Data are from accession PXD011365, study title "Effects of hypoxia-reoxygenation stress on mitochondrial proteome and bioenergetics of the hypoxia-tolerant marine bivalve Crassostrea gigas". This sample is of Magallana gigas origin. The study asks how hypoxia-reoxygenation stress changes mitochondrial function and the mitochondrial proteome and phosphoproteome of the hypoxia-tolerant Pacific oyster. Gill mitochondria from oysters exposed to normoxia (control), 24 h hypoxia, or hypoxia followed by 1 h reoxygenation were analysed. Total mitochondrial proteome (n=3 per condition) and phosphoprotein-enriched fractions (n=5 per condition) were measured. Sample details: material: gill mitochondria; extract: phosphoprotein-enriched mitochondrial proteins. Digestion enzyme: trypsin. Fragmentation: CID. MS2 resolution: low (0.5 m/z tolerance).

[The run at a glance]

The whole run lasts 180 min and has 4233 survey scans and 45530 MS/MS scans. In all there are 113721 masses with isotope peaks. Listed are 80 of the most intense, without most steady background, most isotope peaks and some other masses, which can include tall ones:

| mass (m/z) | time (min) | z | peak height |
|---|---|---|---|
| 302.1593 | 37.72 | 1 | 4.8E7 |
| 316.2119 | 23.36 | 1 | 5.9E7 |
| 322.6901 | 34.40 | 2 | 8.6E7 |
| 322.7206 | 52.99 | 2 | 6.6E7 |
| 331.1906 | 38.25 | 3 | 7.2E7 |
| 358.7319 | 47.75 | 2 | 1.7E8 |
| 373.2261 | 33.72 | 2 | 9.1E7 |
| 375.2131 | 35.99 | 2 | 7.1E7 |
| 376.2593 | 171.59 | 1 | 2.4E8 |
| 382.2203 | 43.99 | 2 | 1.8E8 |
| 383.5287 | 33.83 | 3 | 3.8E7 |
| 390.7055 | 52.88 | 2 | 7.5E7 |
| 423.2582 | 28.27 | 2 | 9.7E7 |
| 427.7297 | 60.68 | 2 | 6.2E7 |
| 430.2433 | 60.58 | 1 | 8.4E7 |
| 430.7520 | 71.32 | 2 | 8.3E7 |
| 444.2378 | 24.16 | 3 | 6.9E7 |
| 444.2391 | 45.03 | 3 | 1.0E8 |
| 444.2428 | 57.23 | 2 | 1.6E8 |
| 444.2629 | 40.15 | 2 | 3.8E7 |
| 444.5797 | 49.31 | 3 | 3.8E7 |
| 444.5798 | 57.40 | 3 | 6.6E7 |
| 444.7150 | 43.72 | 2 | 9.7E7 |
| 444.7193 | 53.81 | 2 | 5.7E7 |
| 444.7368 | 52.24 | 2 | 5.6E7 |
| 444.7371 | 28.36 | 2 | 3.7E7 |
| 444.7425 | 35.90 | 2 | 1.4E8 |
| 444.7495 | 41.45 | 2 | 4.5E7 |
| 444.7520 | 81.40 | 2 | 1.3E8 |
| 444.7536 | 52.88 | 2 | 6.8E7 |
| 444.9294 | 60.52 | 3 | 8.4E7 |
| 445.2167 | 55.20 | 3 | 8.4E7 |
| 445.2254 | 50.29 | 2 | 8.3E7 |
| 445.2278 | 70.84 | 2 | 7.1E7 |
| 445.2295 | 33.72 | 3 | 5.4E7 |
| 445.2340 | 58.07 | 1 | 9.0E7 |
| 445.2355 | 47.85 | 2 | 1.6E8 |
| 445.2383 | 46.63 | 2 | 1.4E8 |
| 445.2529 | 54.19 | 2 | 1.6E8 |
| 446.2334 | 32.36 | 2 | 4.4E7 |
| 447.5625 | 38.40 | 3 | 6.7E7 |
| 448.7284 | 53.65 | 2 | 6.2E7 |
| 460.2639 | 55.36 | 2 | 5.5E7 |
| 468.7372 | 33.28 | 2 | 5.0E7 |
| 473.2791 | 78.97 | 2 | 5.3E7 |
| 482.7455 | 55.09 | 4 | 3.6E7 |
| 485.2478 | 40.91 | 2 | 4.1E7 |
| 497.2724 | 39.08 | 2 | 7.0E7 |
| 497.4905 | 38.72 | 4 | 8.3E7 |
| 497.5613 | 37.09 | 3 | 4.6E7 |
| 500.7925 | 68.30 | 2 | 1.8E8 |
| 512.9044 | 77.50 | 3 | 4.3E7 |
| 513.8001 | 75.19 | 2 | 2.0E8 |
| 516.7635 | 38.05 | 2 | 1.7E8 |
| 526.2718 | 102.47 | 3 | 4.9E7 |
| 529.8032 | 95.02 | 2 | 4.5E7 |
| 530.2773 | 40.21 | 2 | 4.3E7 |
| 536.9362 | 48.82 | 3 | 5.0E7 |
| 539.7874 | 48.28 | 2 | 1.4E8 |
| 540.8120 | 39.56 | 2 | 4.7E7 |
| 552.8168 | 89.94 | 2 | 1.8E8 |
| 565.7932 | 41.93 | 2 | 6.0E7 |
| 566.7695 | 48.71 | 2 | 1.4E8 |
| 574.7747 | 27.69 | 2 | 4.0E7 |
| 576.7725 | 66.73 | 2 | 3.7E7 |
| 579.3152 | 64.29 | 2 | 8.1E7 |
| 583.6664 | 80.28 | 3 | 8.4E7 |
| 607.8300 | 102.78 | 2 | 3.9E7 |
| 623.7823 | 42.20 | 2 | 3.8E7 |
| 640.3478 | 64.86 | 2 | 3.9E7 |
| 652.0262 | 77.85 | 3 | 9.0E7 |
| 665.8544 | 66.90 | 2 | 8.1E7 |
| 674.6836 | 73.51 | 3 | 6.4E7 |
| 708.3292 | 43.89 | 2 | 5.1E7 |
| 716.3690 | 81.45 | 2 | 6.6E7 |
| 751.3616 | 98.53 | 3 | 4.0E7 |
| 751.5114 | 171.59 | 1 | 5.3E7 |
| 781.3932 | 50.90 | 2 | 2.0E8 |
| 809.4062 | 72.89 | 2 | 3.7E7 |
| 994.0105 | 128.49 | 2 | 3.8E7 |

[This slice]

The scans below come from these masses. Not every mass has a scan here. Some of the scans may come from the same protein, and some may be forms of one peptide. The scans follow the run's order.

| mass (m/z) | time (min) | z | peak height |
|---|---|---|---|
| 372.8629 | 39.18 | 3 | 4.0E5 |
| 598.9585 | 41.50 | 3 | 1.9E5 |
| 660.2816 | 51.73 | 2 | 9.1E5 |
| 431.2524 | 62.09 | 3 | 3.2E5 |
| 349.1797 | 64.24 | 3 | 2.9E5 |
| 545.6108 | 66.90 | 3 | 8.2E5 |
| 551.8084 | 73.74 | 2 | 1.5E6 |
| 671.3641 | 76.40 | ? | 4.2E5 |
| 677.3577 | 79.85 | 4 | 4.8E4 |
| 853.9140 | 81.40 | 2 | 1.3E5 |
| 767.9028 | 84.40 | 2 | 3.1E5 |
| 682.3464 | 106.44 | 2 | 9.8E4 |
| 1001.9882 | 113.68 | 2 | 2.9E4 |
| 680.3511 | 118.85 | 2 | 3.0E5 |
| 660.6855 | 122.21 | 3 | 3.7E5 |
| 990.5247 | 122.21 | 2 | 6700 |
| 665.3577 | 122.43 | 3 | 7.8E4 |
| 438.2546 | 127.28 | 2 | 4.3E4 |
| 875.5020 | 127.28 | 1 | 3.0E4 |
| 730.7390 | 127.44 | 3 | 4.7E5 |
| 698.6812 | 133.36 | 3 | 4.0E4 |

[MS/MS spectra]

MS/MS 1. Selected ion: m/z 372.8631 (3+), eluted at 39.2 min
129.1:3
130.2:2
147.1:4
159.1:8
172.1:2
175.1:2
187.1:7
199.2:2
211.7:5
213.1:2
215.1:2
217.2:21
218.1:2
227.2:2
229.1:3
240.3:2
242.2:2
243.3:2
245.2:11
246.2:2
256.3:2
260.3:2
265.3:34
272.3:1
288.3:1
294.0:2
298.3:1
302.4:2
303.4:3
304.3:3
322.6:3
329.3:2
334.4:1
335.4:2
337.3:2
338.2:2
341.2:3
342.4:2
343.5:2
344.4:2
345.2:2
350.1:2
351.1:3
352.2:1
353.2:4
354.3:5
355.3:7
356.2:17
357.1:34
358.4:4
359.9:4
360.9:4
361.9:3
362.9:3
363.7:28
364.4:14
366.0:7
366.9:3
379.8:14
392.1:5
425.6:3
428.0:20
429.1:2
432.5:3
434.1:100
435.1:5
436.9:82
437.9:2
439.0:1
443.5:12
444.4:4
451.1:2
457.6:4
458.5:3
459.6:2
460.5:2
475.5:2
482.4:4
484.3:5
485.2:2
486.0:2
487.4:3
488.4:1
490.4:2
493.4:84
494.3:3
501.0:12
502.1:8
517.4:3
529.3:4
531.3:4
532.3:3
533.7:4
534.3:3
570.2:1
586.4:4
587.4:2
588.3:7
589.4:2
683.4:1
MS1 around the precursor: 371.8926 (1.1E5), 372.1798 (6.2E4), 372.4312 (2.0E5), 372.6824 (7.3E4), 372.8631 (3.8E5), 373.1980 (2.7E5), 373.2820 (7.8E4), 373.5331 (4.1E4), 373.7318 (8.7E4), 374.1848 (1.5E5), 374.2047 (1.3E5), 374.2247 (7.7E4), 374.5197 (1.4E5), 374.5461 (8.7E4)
Peak labels: no ion series assigned
Peptide: no reliable match

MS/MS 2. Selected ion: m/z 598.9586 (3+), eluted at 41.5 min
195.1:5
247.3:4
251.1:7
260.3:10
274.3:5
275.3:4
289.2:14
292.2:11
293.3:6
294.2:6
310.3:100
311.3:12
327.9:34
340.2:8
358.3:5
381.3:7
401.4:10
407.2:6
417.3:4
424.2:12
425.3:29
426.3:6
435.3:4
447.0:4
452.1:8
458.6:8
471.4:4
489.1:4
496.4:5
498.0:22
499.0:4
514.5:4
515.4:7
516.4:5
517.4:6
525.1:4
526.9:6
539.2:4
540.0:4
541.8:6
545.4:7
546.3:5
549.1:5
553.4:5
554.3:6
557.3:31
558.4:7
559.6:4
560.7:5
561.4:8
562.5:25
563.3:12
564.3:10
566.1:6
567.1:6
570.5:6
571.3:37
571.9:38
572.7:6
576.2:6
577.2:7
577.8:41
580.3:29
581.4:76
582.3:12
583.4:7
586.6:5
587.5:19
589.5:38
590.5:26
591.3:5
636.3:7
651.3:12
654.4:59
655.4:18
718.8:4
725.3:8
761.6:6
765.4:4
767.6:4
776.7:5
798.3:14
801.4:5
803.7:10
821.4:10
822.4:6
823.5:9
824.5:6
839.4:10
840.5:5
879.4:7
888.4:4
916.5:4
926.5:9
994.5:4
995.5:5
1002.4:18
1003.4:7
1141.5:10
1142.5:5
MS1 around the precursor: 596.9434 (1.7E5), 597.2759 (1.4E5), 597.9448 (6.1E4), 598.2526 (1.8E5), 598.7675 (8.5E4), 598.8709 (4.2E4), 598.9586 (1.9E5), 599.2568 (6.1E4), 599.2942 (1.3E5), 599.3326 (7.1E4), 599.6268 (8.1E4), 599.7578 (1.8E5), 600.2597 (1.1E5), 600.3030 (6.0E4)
Peak labels: 274.3 = y2 +VR | 557.3 = y5 +PGE | 654.4 = y6 +P | 327.9 = y6^2+ | 801.4 = y7 +M(+15.99) | 401.4 = y7^2+ | 916.5 = y8 +D | 765.4 = b6 | 879.4 = b7 +N | 994.5 = b8 +D | 498.0 = b8^2+ | 1141.5 = b9 +M(+15.99) | 571.3 = b9^2+ | 562.5 = b9-H2O^2+ | 558.4 = y5 M+1 | 655.4 = y6 M+1 | 1142.5 = b9 M+1
Peptide: IIHQC(+57.02)LNDM(+15.99)PPGEVR (99%)

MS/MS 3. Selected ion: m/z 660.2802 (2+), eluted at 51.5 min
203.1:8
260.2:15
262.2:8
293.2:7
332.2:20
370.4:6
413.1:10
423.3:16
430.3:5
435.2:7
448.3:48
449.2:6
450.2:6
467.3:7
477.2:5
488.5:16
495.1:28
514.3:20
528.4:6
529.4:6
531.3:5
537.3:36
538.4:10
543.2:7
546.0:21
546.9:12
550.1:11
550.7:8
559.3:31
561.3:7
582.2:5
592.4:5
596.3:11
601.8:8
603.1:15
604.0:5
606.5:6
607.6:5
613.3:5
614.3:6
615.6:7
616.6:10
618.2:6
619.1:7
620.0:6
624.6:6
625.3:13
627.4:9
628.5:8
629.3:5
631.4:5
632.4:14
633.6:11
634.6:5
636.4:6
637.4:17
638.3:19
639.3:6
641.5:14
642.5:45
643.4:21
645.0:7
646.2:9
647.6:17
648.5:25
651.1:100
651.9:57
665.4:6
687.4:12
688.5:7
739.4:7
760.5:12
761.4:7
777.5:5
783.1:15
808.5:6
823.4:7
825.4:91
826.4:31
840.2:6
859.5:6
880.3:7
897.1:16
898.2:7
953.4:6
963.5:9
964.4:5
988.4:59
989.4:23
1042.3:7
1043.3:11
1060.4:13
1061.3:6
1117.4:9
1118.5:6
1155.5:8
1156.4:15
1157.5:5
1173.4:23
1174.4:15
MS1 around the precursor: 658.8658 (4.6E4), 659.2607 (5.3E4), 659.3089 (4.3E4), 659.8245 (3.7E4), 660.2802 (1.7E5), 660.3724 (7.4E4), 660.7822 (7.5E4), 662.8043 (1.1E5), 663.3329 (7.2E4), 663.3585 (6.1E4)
Peak labels: 260.2 = y2 +IK | 423.3 = y3 +Y | 537.3 = y4 +N | 665.4 = y5 +Q | 825.4 = y6 +C(+57.02) | 988.4 = y7 +Y | 1117.4 = y8 +E | 559.3 = y8^2+ | 203.1 = b2 +SD | 332.2 = b3 +E | 495.1 = b4 +Y | 783.1 = b6 +C(+57.02)Q | 1060.4 = b8 +NY | 1173.4 = b9 +I | 477.2 = b4-H2O | 880.3 = b7-NH3 | 1042.3 = b8-H2O | 1043.3 = b8-NH3 | 1155.5 = b9-H2O | 1156.4 = b9-NH3 | 467.3 = a4 | 651.1 = precursor-H2O^2+ | 538.4 = y4 M+1 | 826.4 = y6 M+1 | 989.4 = y7 M+1 | 1061.3 = b8 M+1 | 1118.5 = y8 M+1 | 1157.5 = b9-NH3 M+1 | 1174.4 = b9 M+1
Peptide: SDEYC(+57.02)QNYIK (99%)

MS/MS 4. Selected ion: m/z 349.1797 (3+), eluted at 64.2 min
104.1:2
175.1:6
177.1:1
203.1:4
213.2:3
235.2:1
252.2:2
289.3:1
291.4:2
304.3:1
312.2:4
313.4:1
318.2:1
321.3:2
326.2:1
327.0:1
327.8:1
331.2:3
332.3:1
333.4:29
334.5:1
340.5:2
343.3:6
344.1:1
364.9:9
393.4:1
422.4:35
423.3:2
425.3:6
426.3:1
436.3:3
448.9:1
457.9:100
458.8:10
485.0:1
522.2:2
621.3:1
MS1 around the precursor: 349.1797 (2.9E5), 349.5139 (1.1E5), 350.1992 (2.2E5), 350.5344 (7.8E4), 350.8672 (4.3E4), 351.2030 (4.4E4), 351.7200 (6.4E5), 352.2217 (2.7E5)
Peak labels: 312.2 = y2 +HR | 425.3 = y3 +L | 213.2 = y3^2+ | 364.9 = y6^2+ +FGV | 422.4 = y7^2+ +D | 457.9 = y8^2+ +A | 203.1 = b2 +MA | 522.2 = b5 +DFG | 436.3 = b8^2+ +VLH | 343.3 = precursor-H2O^3+ | 426.3 = y3 M+1
Peptide: MADFGVLHR (99%)

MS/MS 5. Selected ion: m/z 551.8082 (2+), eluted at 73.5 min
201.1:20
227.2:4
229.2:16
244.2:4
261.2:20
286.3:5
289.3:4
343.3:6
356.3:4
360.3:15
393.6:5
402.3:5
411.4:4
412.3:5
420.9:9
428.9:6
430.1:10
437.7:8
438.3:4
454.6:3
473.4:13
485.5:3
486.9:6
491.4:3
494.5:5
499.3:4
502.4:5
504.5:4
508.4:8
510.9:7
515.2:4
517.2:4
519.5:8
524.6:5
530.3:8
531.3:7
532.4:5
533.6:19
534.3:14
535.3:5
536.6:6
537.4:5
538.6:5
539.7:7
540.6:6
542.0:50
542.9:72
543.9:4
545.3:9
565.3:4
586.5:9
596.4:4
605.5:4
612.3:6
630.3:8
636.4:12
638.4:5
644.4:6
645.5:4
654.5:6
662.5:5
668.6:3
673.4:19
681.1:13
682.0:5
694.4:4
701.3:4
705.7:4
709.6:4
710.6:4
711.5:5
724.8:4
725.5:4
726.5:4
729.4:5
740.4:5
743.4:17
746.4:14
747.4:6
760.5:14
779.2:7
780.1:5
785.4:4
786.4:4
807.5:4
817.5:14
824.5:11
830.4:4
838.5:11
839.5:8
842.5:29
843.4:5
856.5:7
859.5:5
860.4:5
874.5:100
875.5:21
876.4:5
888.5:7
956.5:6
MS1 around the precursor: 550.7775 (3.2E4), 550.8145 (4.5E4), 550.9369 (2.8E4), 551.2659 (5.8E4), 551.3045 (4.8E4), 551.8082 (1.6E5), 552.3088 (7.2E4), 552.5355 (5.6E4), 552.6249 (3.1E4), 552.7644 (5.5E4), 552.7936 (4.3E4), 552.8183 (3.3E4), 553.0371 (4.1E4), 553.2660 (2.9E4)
Peak labels: 261.2 = y2 +NK | 360.3 = y3 +V | 473.4 = y4 +L | 586.5 = y5 +L | 673.4 = y6 +S | 760.5 = y7 +S | 817.5 = y8 +G | 874.5 = y9 +G | 229.2 = b2 +DL | 430.1 = b5 +GGS | 630.3 = b7 +SL | 743.4 = b8 +L | 842.5 = b9 +V | 956.5 = b10 +N | 244.2 = y2-NH3 | 856.5 = y9-H2O | 499.3 = b6-H2O | 824.5 = b9-H2O | 201.1 = a2 | 542.9 = precursor-H2O^2+ | 843.4 = b9 M+1 | 875.5 = y9 M+1
Peptide: DLGGSSLLVNK (99%)

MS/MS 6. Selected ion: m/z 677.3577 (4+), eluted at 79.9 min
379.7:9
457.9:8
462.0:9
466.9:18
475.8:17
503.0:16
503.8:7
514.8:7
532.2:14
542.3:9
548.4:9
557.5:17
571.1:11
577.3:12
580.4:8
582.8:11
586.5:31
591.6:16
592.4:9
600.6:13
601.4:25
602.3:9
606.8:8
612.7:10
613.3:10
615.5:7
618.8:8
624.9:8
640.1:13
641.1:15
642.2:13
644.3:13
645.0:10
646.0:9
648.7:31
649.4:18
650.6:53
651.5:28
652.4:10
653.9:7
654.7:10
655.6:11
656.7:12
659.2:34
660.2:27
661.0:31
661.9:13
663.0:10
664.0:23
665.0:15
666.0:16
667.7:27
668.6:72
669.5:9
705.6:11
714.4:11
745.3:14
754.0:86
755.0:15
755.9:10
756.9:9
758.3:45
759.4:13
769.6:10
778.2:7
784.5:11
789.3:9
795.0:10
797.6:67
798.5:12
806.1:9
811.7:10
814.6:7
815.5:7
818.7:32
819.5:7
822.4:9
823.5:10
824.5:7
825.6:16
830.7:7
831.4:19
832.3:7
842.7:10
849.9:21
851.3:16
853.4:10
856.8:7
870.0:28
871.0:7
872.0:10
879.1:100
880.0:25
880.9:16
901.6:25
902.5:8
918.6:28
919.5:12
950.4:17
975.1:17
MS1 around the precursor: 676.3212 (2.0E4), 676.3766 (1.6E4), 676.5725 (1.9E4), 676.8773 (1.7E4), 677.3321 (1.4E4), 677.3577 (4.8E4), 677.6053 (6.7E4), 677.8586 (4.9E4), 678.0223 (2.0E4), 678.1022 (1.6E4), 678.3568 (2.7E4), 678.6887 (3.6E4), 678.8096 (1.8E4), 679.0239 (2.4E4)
Peak labels: 661.0 = y7 | 758.3 = y8 +P | 754.0 = y15^2+ | 797.6 = y16^2+ +S | 879.1 = y17^2+ +Y | 586.5 = y17^3+ | 851.3 = b7 | 950.4 = b8 +V | 918.6 = b16^2+ | 975.1 = b17^2+ +I | 650.6 = b17^3+ | 648.7 = y13^2+ or y19^3+ | 661.9 = y7 M+1 | 759.4 = y8 M+1
Peptide: YRETLTSVYSPLPAEKIPADSSPGK (90%)

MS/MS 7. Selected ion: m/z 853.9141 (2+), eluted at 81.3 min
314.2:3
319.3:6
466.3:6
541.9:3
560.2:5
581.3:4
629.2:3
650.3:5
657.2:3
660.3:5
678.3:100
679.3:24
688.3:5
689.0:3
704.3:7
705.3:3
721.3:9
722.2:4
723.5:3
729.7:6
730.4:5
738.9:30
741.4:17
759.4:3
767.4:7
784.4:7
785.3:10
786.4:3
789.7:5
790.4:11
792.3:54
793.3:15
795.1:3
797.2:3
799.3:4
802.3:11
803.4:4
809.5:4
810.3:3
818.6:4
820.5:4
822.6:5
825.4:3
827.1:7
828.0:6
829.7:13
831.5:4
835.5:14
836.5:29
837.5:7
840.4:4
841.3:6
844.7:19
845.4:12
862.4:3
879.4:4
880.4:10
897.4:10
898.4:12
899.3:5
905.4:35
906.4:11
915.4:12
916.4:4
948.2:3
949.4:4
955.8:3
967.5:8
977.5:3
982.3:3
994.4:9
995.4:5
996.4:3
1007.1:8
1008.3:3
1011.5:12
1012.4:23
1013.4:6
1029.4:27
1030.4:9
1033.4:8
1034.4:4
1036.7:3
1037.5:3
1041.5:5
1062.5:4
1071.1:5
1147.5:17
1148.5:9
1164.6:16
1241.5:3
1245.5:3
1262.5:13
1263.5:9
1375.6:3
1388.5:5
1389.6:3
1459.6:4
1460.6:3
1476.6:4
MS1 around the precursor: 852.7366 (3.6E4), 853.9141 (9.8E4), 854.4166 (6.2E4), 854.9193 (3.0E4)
Peak labels: 466.3 = y4 | 581.3 = y5 +D | 678.3 = y6 +P | 792.3 = y7 +N | 905.4 = y8 +L | 1033.4 = y9 +Q | 1147.5 = y10 +N | 1262.5 = y11 +D | 1375.6 = y12 +L | 688.3 = y12^2+ | 1476.6 = y13 +T | 738.9 = y13^2+ | 560.2 = b5 | 802.3 = b7 +NQ | 915.4 = b8 +L | 1029.4 = b9 +N | 1241.5 = b11 +PD | 660.3 = y6-H2O | 1245.5 = y11-NH3 | 657.2 = b6-NH3 | 784.4 = b7-H2O | 785.3 = b7-NH3 | 897.4 = b8-H2O | 898.4 = b8-NH3 | 1011.5 = b9-H2O | 1012.4 = b9-NH3 | 844.7 = precursor-H2O^2+ | 679.3 = y6 M+1 | 786.4 = b7-NH3 M+1 | 793.3 = y7 M+1 | 899.3 = b8-NH3 M+1 | 906.4 = y8 M+1 | 916.4 = b8 M+1 | 1013.4 = b9-NH3 M+1 | 1030.4 = b9 M+1 | 1034.4 = y9 M+1 | 1148.5 = y10 M+1 | 1263.5 = y11 M+1
Peptide: TETLDNQLNPDFATK (99%)

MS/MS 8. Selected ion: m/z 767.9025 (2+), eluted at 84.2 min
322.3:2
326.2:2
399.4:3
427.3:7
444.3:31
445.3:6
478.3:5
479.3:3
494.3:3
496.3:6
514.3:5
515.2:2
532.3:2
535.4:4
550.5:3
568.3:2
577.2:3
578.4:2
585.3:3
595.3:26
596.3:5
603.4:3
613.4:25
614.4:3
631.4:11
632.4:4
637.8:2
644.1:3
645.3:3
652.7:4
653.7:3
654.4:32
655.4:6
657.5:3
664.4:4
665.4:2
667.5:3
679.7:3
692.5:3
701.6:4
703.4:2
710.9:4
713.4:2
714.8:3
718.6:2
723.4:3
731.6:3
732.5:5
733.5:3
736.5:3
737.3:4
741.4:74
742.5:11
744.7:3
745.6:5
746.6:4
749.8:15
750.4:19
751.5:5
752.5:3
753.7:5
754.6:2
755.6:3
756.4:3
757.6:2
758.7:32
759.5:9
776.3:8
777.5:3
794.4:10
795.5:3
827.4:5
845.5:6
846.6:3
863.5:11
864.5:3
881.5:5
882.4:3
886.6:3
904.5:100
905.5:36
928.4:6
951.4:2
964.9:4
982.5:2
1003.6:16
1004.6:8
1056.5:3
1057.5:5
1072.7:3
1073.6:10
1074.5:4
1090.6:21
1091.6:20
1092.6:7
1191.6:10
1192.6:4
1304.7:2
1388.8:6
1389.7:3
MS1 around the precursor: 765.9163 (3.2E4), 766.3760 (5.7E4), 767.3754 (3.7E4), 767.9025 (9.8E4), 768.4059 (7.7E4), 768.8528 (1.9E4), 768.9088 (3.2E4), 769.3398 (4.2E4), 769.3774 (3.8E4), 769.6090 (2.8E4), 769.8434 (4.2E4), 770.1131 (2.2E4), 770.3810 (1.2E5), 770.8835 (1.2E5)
Peak labels: 444.3 = y4 | 654.4 = y6 +PL | 741.4 = y7 +S | 904.5 = y8 +Y | 1003.6 = y9 +V | 1090.6 = y10 +S | 1191.6 = y11 +T | 1304.7 = y12 +L | 445.3 = b4 | 532.3 = b5 +S | 631.4 = b6 +V | 794.4 = b7 +Y | 881.5 = b8 +S | 723.4 = y7-H2O | 886.6 = y8-H2O | 326.2 = b3-H2O | 514.3 = b5-H2O | 613.4 = b6-H2O | 776.3 = b7-H2O | 863.5 = b8-H2O | 603.4 = a6 | 1073.6 = b10-H2O or y10-NH3 | 758.7 = precursor-H2O^2+ | 632.4 = b6 M+1 | 655.4 = y6 M+1 | 742.5 = y7 M+1 | 777.5 = b7-H2O M+1 | 795.5 = b7 M+1 | 864.5 = b8-H2O M+1 | 882.4 = b8 M+1 | 905.5 = y8 M+1 | 1004.6 = y9 M+1 | 1192.6 = y11 M+1
Peptide: ETLTSVYSPLPAEK (99%)

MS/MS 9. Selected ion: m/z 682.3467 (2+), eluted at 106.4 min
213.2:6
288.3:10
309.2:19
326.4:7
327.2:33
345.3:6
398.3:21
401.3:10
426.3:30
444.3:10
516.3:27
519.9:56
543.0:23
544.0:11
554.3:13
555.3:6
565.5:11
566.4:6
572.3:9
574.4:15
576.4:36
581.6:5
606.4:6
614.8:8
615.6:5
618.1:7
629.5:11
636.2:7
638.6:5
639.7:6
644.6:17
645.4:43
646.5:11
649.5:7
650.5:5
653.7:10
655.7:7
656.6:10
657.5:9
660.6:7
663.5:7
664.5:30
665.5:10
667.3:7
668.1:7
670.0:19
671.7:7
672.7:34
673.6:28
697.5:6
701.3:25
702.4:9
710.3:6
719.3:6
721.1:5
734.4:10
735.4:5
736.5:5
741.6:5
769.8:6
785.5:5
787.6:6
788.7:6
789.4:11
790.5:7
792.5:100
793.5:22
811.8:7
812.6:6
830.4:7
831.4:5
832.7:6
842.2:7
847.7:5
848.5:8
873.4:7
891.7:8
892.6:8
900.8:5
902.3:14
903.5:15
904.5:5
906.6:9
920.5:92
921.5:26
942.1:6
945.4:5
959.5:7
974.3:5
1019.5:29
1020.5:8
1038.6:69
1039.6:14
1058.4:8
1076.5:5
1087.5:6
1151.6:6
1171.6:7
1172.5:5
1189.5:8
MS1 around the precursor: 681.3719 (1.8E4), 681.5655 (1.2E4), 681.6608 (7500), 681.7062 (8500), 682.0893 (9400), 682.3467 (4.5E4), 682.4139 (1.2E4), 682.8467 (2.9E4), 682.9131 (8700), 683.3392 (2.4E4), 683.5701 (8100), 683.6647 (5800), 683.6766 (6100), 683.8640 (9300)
Peak labels: 288.3 = y2 +LR | 401.3 = y3 +L | 516.3 = y4 +D | 645.4 = y5 +E | 792.5 = y6 +F | 920.5 = y7 +Q | 1019.5 = y8 +V | 574.4 = y9^2+ +Q | 345.3 = b3 +ESQ | 444.3 = b4 +V | 572.3 = b5 +Q | 719.3 = b6 +F | 848.5 = b7 +E | 1076.5 = b9 +DL | 1189.5 = b10 +L | 903.5 = y7-NH3 | 565.5 = y9-H2O^2+ | 327.2 = b3-H2O | 426.3 = b4-H2O | 554.3 = b5-H2O | 701.3 = b6-H2O | 830.4 = b7-H2O | 945.4 = b8-H2O | 1058.4 = b9-H2O | 1171.6 = b10-H2O | 646.5 = y5 M+1 | 702.4 = b6-H2O M+1 | 793.5 = y6 M+1 | 904.5 = y7-NH3 M+1 | 921.5 = y7 M+1 | 1020.5 = y8 M+1
Peptide: ESQVQFEDLLR (99%)

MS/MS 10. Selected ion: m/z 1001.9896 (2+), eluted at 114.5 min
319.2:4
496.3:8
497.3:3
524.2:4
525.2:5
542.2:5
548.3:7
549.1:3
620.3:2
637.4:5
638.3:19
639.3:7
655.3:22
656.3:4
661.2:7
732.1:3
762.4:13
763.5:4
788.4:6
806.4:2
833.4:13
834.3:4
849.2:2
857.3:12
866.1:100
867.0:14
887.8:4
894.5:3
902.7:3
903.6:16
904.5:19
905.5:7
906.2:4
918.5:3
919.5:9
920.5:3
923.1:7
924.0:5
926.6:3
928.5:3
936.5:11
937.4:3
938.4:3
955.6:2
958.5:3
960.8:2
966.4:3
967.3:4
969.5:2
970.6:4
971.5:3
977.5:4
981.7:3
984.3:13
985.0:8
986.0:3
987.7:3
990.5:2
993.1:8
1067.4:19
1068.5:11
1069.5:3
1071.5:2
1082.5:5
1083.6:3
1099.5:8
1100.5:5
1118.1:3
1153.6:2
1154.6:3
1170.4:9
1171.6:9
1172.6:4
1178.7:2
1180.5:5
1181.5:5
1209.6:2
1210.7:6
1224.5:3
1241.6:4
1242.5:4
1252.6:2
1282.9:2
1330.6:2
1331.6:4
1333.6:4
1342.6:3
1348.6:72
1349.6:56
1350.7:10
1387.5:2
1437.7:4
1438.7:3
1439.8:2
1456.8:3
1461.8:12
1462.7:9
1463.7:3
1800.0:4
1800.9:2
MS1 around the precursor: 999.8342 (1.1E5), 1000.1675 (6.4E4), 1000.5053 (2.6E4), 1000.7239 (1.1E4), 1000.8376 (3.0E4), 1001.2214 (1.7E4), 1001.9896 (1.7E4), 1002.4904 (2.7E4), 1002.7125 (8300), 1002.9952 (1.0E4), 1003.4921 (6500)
Peak labels: 319.2 = y3 +N(+0.98)GK | 548.3 = y5 +ND | 661.2 = y6 +I | 762.4 = y7 +T | 833.4 = y8 +A | 904.5 = y9 +A | 1067.4 = y10 +Y | 1180.5 = y11 +L | 1348.6 = y13 +PA | 1461.8 = y14 +L | 866.1 = y17^2+ +PGD | 542.2 = b6 | 655.3 = b7 +L | 936.5 = b10 +PAL | 1099.5 = b11 +Y | 1170.4 = b12 +A | 1241.6 = b13 +A | 1342.6 = b14 +T | 1330.6 = y13-H2O | 1331.6 = y13-NH3 | 524.2 = b6-H2O | 525.2 = b6-NH3 | 637.4 = b7-H2O | 638.3 = b7-NH3 | 806.4 = b9-NH3 | 918.5 = b10-H2O | 919.5 = b10-NH3 | 1082.5 = b11-NH3 | 1224.5 = b13-NH3 | 1437.7 = b15-H2O | 1071.5 = a11 | 549.1 = y5 M+1 | 639.3 = b7-NH3 M+1 | 656.3 = b7 M+1 | 763.5 = y7 M+1 | 834.3 = y8 M+1 | 905.5 = y9 M+1 | 920.5 = b10-NH3 M+1 | 937.4 = b10 M+1 | 1068.5 = y10 M+1 | 1083.6 = b11-NH3 M+1 | 1100.5 = b11 M+1 | 1349.6 = y13 M+1 | 1462.7 = y14 M+1
Peptide: TGNPGDLPALYAATINDN(+0.98)GK (95%)

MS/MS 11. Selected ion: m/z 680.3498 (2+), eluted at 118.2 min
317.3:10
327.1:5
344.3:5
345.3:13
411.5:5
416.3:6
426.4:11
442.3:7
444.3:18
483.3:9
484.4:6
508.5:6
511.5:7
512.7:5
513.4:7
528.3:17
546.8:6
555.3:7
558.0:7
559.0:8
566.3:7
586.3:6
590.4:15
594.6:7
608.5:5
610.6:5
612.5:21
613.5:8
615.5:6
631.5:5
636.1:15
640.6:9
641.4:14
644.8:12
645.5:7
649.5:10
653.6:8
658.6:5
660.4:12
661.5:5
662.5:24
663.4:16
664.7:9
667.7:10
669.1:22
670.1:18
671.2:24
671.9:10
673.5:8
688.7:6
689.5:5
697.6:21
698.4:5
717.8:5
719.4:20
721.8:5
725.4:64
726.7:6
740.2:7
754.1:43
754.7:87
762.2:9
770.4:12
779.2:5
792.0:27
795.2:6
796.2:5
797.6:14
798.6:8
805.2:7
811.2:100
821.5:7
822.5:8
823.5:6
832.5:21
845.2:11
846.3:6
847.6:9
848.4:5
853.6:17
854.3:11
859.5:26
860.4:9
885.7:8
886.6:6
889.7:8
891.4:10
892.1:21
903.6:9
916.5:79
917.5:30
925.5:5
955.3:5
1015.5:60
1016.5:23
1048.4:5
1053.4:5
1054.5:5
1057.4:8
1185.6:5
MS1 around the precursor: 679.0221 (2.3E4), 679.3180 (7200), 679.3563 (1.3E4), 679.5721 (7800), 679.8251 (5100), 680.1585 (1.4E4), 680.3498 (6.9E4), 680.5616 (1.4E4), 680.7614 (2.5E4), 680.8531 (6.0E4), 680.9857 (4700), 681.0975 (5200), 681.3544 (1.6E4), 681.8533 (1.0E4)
Peak labels: 416.3 = y3 +LQR | 590.4 = y4 +C(+71.04) | 719.4 = y5 +E | 832.5 = y6 +L | 903.6 = y7 +A | 344.3 = b3 +DLD | 528.3 = b5 +LA | 641.4 = b6 +L | 770.4 = b7 +E | 1185.6 = b10 +C(+71.04)LQ | 916.5 = a8
Peptide: DLDLALEC(+71.04)LQR (40%); else anything else (60%)

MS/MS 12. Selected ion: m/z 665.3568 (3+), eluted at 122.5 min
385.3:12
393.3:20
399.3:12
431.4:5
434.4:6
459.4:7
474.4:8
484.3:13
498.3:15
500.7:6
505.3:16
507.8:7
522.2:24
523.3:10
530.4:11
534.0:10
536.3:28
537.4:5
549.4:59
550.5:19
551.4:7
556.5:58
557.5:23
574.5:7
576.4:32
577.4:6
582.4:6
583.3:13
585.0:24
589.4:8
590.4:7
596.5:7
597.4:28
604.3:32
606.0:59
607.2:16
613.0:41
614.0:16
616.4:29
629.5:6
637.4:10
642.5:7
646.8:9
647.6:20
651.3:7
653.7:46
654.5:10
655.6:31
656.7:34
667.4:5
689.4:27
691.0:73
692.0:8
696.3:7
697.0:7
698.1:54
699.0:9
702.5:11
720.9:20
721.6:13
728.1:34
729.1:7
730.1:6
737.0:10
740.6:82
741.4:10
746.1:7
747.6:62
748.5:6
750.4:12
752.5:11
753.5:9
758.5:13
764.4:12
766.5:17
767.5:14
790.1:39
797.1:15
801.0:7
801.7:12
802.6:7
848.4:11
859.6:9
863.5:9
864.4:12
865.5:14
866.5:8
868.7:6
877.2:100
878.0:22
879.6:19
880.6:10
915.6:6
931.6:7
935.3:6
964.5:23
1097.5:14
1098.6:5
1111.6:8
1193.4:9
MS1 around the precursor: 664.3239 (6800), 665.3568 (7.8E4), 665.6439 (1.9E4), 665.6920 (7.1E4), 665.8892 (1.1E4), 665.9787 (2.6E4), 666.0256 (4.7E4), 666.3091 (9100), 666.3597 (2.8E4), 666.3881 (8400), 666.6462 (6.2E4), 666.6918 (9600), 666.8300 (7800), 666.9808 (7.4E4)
Peak labels: 522.2 = y4 | 637.4 = y5 +D | 750.4 = y6 +L | 863.5 = y7 +I | 500.7 = y8^2+ +H | 1097.5 = y9 +P | 549.4 = y9^2+ | 606.0 = y10^2+ +L | 655.6 = y11^2+ +V | 691.0 = y12^2+ +A | 740.6 = y13^2+ +V | 790.1 = y14^2+ +V | 877.2 = y15^2+ +C(+71.04) | 737.0 = b13^2+ | 667.4 = b6-H2O | 766.5 = b7-H2O | 728.1 = b13-H2O^2+ | 523.3 = y4 M+1 | 1098.6 = y9 M+1
Peptide: QLC(+71.04)VVAVLPHILDC(+57.02)QSK (90%)

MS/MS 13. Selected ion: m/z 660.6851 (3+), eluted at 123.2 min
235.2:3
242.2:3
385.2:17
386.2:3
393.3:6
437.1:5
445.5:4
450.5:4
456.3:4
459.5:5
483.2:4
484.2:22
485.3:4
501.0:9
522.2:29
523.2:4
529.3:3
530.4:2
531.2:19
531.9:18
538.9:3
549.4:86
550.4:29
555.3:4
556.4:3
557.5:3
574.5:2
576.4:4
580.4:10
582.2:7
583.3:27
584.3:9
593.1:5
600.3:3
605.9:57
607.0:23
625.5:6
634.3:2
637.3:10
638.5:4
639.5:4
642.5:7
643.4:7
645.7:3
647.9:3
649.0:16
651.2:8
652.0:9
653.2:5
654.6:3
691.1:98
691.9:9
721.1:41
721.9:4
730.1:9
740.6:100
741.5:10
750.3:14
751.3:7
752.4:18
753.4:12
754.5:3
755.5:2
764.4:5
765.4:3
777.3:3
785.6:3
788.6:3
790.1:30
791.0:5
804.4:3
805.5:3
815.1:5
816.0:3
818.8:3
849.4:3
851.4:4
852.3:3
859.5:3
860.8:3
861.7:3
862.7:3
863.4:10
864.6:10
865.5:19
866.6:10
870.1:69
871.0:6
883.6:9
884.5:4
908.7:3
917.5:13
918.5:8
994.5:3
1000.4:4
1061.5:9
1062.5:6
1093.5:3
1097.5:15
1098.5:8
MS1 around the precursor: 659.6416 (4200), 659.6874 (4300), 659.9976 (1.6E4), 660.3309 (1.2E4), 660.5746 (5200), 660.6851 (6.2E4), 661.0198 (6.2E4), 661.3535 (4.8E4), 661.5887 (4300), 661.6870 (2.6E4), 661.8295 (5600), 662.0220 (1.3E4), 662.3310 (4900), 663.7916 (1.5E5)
Compared with scan 12, the neutral mass is about 14.02 Da lighter. Recurring here: that scan's y7, y8^2+, y9, y9^2+, y10^2+, y12^2+, y13^2+ and y14^2+. Moved by the same mass, divided by the ion's charge: scan 12's b13^2+ to 730.1, y15^2+ to 870.1.
Peak labels: 522.2 = y4 | 637.3 = y5 +D | 750.3 = y6 +L | 863.4 = y7 +I | 1000.4 = y8 +H | 501.0 = y8^2+ | 1097.5 = y9 +P | 549.4 = y9^2+ | 605.9 = y10^2+ +L | 691.1 = y12^2+ +AV | 740.6 = y13^2+ +V | 790.1 = y14^2+ +V | 870.1 = y15^2+ +C(+57.02) | 580.4 = y15^3+ | 242.2 = b2 +QL | 600.3 = b5 +C(+57.02)VV | 883.6 = b8 +AVL | 730.1 = b13^2+ | 483.2 = b4-H2O | 484.2 = b4-NH3 | 583.3 = b5-NH3 | 752.4 = b7-H2O | 721.1 = b13-H2O^2+ | 917.5 = b16^2+ or y16-H2O^2+ | 485.3 = b4-NH3 M+1 | 523.2 = y4 M+1 | 584.3 = b5-NH3 M+1 | 638.5 = y5 M+1 | 751.3 = y6 M+1 | 884.5 = b8 M+1 | 1098.5 = y9 M+1
Peptide: QLC(+57.02)VVAVLPHILDC(+57.02)QSK (99%)

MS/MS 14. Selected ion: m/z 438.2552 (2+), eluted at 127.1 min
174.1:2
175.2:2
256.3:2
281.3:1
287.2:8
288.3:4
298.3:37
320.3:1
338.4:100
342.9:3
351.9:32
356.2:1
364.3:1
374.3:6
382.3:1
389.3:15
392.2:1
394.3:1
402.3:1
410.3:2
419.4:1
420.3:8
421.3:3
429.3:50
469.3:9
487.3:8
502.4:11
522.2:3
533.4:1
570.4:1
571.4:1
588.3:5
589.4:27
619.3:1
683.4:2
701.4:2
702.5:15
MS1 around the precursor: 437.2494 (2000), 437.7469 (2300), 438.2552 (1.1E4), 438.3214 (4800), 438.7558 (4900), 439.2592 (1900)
Peak labels: 389.3 = y3 +TLR | 502.4 = y4 +L | 589.4 = y5 +S | 702.5 = y6 +L | 351.9 = y6^2+ | 174.1 = b1 +(+42.01)-M | 287.2 = b2 +L | 374.3 = b3 +S | 487.3 = b4 +L | 588.3 = b5 +T | 701.4 = b6 +L | 342.9 = y6-H2O^2+ | 469.3 = b4-H2O | 683.4 = b6-H2O | 429.3 = precursor-H2O^2+
Peptide: (+42.01)-MLSLTLR (99%)

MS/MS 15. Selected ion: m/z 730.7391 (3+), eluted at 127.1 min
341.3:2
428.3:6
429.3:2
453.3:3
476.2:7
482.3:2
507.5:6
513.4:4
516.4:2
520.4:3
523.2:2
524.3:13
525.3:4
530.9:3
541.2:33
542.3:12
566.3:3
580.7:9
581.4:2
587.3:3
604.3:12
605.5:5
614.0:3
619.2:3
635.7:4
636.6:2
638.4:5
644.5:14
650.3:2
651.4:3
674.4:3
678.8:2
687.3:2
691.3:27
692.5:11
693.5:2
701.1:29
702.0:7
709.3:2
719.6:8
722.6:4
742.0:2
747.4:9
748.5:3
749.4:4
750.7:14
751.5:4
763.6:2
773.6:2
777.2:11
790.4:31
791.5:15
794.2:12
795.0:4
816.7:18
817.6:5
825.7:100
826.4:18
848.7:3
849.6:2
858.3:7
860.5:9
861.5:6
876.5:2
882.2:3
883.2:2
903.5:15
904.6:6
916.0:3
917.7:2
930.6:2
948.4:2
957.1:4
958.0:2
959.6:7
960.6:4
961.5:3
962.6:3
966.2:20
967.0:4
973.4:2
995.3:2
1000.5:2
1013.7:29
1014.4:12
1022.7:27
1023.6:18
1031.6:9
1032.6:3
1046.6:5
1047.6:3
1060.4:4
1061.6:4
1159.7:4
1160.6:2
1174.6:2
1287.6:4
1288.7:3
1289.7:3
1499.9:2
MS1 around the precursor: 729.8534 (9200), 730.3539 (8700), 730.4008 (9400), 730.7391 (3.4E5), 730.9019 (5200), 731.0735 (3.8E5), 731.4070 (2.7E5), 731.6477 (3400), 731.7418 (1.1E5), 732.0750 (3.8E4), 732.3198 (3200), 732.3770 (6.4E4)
Peak labels: 476.2 = y4 | 604.3 = y5 +Q | 691.3 = y6 +S | 790.4 = y7 +V | 903.5 = y8 +I | 1031.6 = y9 +Q | 516.4 = y9^2+ | 777.2 = y14^2+ | 825.7 = y15^2+ +P | 882.2 = y16^2+ +L | 428.3 = b4 | 541.2 = b5 +L | 638.4 = b6 +P | 530.9 = b10^2+ | 1159.7 = b11 +V | 580.7 = b11^2+ | 1287.6 = b12 +Q | 644.5 = b12^2+ | 701.1 = b13^2+ +I | 1499.9 = b14 +V | 750.7 = b14^2+ | 794.2 = b15^2+ +S | 966.2 = b18^2+ +QDT | 1022.7 = b19^2+ +I | 587.3 = y5-NH3 | 674.4 = y6-NH3 | 719.6 = y13-H2O^2+ | 524.3 = b5-NH3 | 1013.7 = b19-H2O^2+ | 513.4 = a5 | 429.3 = b4 M+1 | 525.3 = b5-NH3 M+1 | 542.3 = b5 M+1 | 605.5 = y5 M+1 | 692.5 = y6 M+1 | 791.5 = y7 M+1 | 904.6 = y8 M+1 | 1032.6 = y9 M+1 | 1160.6 = b11 M+1 | 1288.7 = b12 M+1
Peptide: LAENLPPPEVVQIVSQDTIK (99%)

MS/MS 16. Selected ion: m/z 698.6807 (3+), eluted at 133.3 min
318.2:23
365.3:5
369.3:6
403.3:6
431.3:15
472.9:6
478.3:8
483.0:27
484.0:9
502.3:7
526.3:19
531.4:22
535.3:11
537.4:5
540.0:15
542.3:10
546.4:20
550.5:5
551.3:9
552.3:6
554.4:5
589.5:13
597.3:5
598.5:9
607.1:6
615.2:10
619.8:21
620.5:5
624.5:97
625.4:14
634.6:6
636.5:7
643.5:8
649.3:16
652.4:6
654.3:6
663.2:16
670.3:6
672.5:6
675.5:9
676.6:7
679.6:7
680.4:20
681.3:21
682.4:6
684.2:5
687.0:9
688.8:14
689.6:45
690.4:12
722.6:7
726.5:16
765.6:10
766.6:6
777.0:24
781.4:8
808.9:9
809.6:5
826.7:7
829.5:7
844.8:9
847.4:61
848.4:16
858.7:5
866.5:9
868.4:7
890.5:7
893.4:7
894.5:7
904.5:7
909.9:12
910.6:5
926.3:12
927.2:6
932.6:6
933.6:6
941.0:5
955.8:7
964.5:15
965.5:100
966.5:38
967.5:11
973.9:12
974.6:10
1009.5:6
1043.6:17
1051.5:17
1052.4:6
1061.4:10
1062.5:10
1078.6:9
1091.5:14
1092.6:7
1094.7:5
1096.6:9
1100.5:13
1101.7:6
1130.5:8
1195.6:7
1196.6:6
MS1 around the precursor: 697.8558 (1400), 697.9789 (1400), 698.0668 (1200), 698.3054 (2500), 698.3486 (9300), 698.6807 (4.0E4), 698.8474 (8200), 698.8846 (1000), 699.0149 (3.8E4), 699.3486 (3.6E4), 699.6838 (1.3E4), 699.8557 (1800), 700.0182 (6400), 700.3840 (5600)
Peak labels: 478.3 = y4 | 964.5 = y8 | 483.0 = y8^2+ | 1051.5 = y9 +S | 526.3 = y9^2+ | 624.5 = y11^2+ +PV | 777.0 = y14^2+ +TGF | 826.7 = y15^2+ +V | 542.3 = b5 | 643.5 = b6 +T | 847.4 = b8 +GF | 472.9 = b9^2+ +P | 1043.6 = b10 +V | 1130.5 = b11 +S | 808.9 = b15^2+ | 866.5 = b16^2+ +D | 909.9 = b17^2+ +S | 973.9 = b18^2+ +K | 829.5 = b8-H2O | 726.5 = y13^2+ or b14-H2O^2+ | 965.5 = b18-H2O^2+ or b18-NH3^2+ | 848.4 = b8 M+1 | 1052.4 = y9 M+1
Peptide: AIEEVTGFPVSPELFDSKE (99%)

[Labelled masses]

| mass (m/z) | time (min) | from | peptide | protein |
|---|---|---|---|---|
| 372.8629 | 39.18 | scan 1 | unlabelled | - |
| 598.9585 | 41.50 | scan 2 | IIHQC(+57.02)LNDM(+15.99)PPGEVR | Complex I-49kD (A0A8W8L925) |
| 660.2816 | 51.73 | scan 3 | SDEYC(+57.02)QNYIK | Sema domain-containing protein (A0A8W8HS29) |
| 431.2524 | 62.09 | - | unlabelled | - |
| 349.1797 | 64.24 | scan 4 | MADFGVLHR | threonine--tRNA ligase (A0A8W8HP85) |
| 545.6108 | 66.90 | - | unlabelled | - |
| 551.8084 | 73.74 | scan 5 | DLGGSSLLVNK | Sema domain-containing protein (A0A8W8HS29) |
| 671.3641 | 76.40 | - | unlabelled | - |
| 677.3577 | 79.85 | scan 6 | YRETLTSVYSPLPAEKIPADSSPGK | Sema domain-containing protein (A0A8W8HS29) |
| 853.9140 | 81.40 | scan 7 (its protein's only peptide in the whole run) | TETLDNQLNPDFATK | Copine-8 (A0A8W8MK71) (rests on one peptide) |
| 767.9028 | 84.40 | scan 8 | ETLTSVYSPLPAEK | Sema domain-containing protein (A0A8W8HS29) |
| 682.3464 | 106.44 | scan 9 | ESQVQFEDLLR | Small ribosomal subunit protein mS23 (A0A8W8KGF3) |
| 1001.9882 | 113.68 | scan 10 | TGNPGDLPALYAATINDN(+0.98)GK | Sema domain-containing protein (A0A8W8HS29) |
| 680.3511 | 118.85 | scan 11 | DLDLALEC(+71.04)LQR (only a guess) | Tr-type G domain-containing protein (A0A8W8HV10), if the peptide is right |
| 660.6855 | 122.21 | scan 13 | QLC(+57.02)VVAVLPHILDC(+57.02)QSK | protein disulfide-isomerase (A0A8W8MXV3) |
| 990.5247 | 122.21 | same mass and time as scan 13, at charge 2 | QLC(+57.02)VVAVLPHILDC(+57.02)QSK | protein disulfide-isomerase (A0A8W8MXV3) |
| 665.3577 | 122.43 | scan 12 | QLC(+71.04)VVAVLPHILDC(+57.02)QSK | protein disulfide-isomerase (A0A8W8MXV3) |
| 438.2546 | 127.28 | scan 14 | (+42.01)-MLSLTLR | Glutamyl-tRNA(Gln) amidotransferase subunit A, mitochondrial (A0A8W8J513) |
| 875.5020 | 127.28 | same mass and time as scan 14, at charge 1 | (+42.01)-MLSLTLR | Glutamyl-tRNA(Gln) amidotransferase subunit A, mitochondrial (A0A8W8J513) |
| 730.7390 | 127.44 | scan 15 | LAENLPPPEVVQIVSQDTIK | protein disulfide-isomerase (A0A8W8MXV3) |
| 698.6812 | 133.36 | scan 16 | AIEEVTGFPVSPELFDSKE | a variant or close relative of Tr-type G domain-containing protein (A0A8W8HV10) |

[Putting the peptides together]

- Scans 3, 5, 6, 8 and 10: 5 peptides of Sema domain-containing protein (A0A8W8HS29, Magallana gigas). These scans cover residues 110-119, 184-203, 276-286 and 355-379 of its 694 residues.
- Scans 12, 13 and 15: 2 peptides of protein disulfide-isomerase (A0A8W8MXV3, Magallana gigas). These scans cover residues 284-303 and 310-326 of its 454 residues.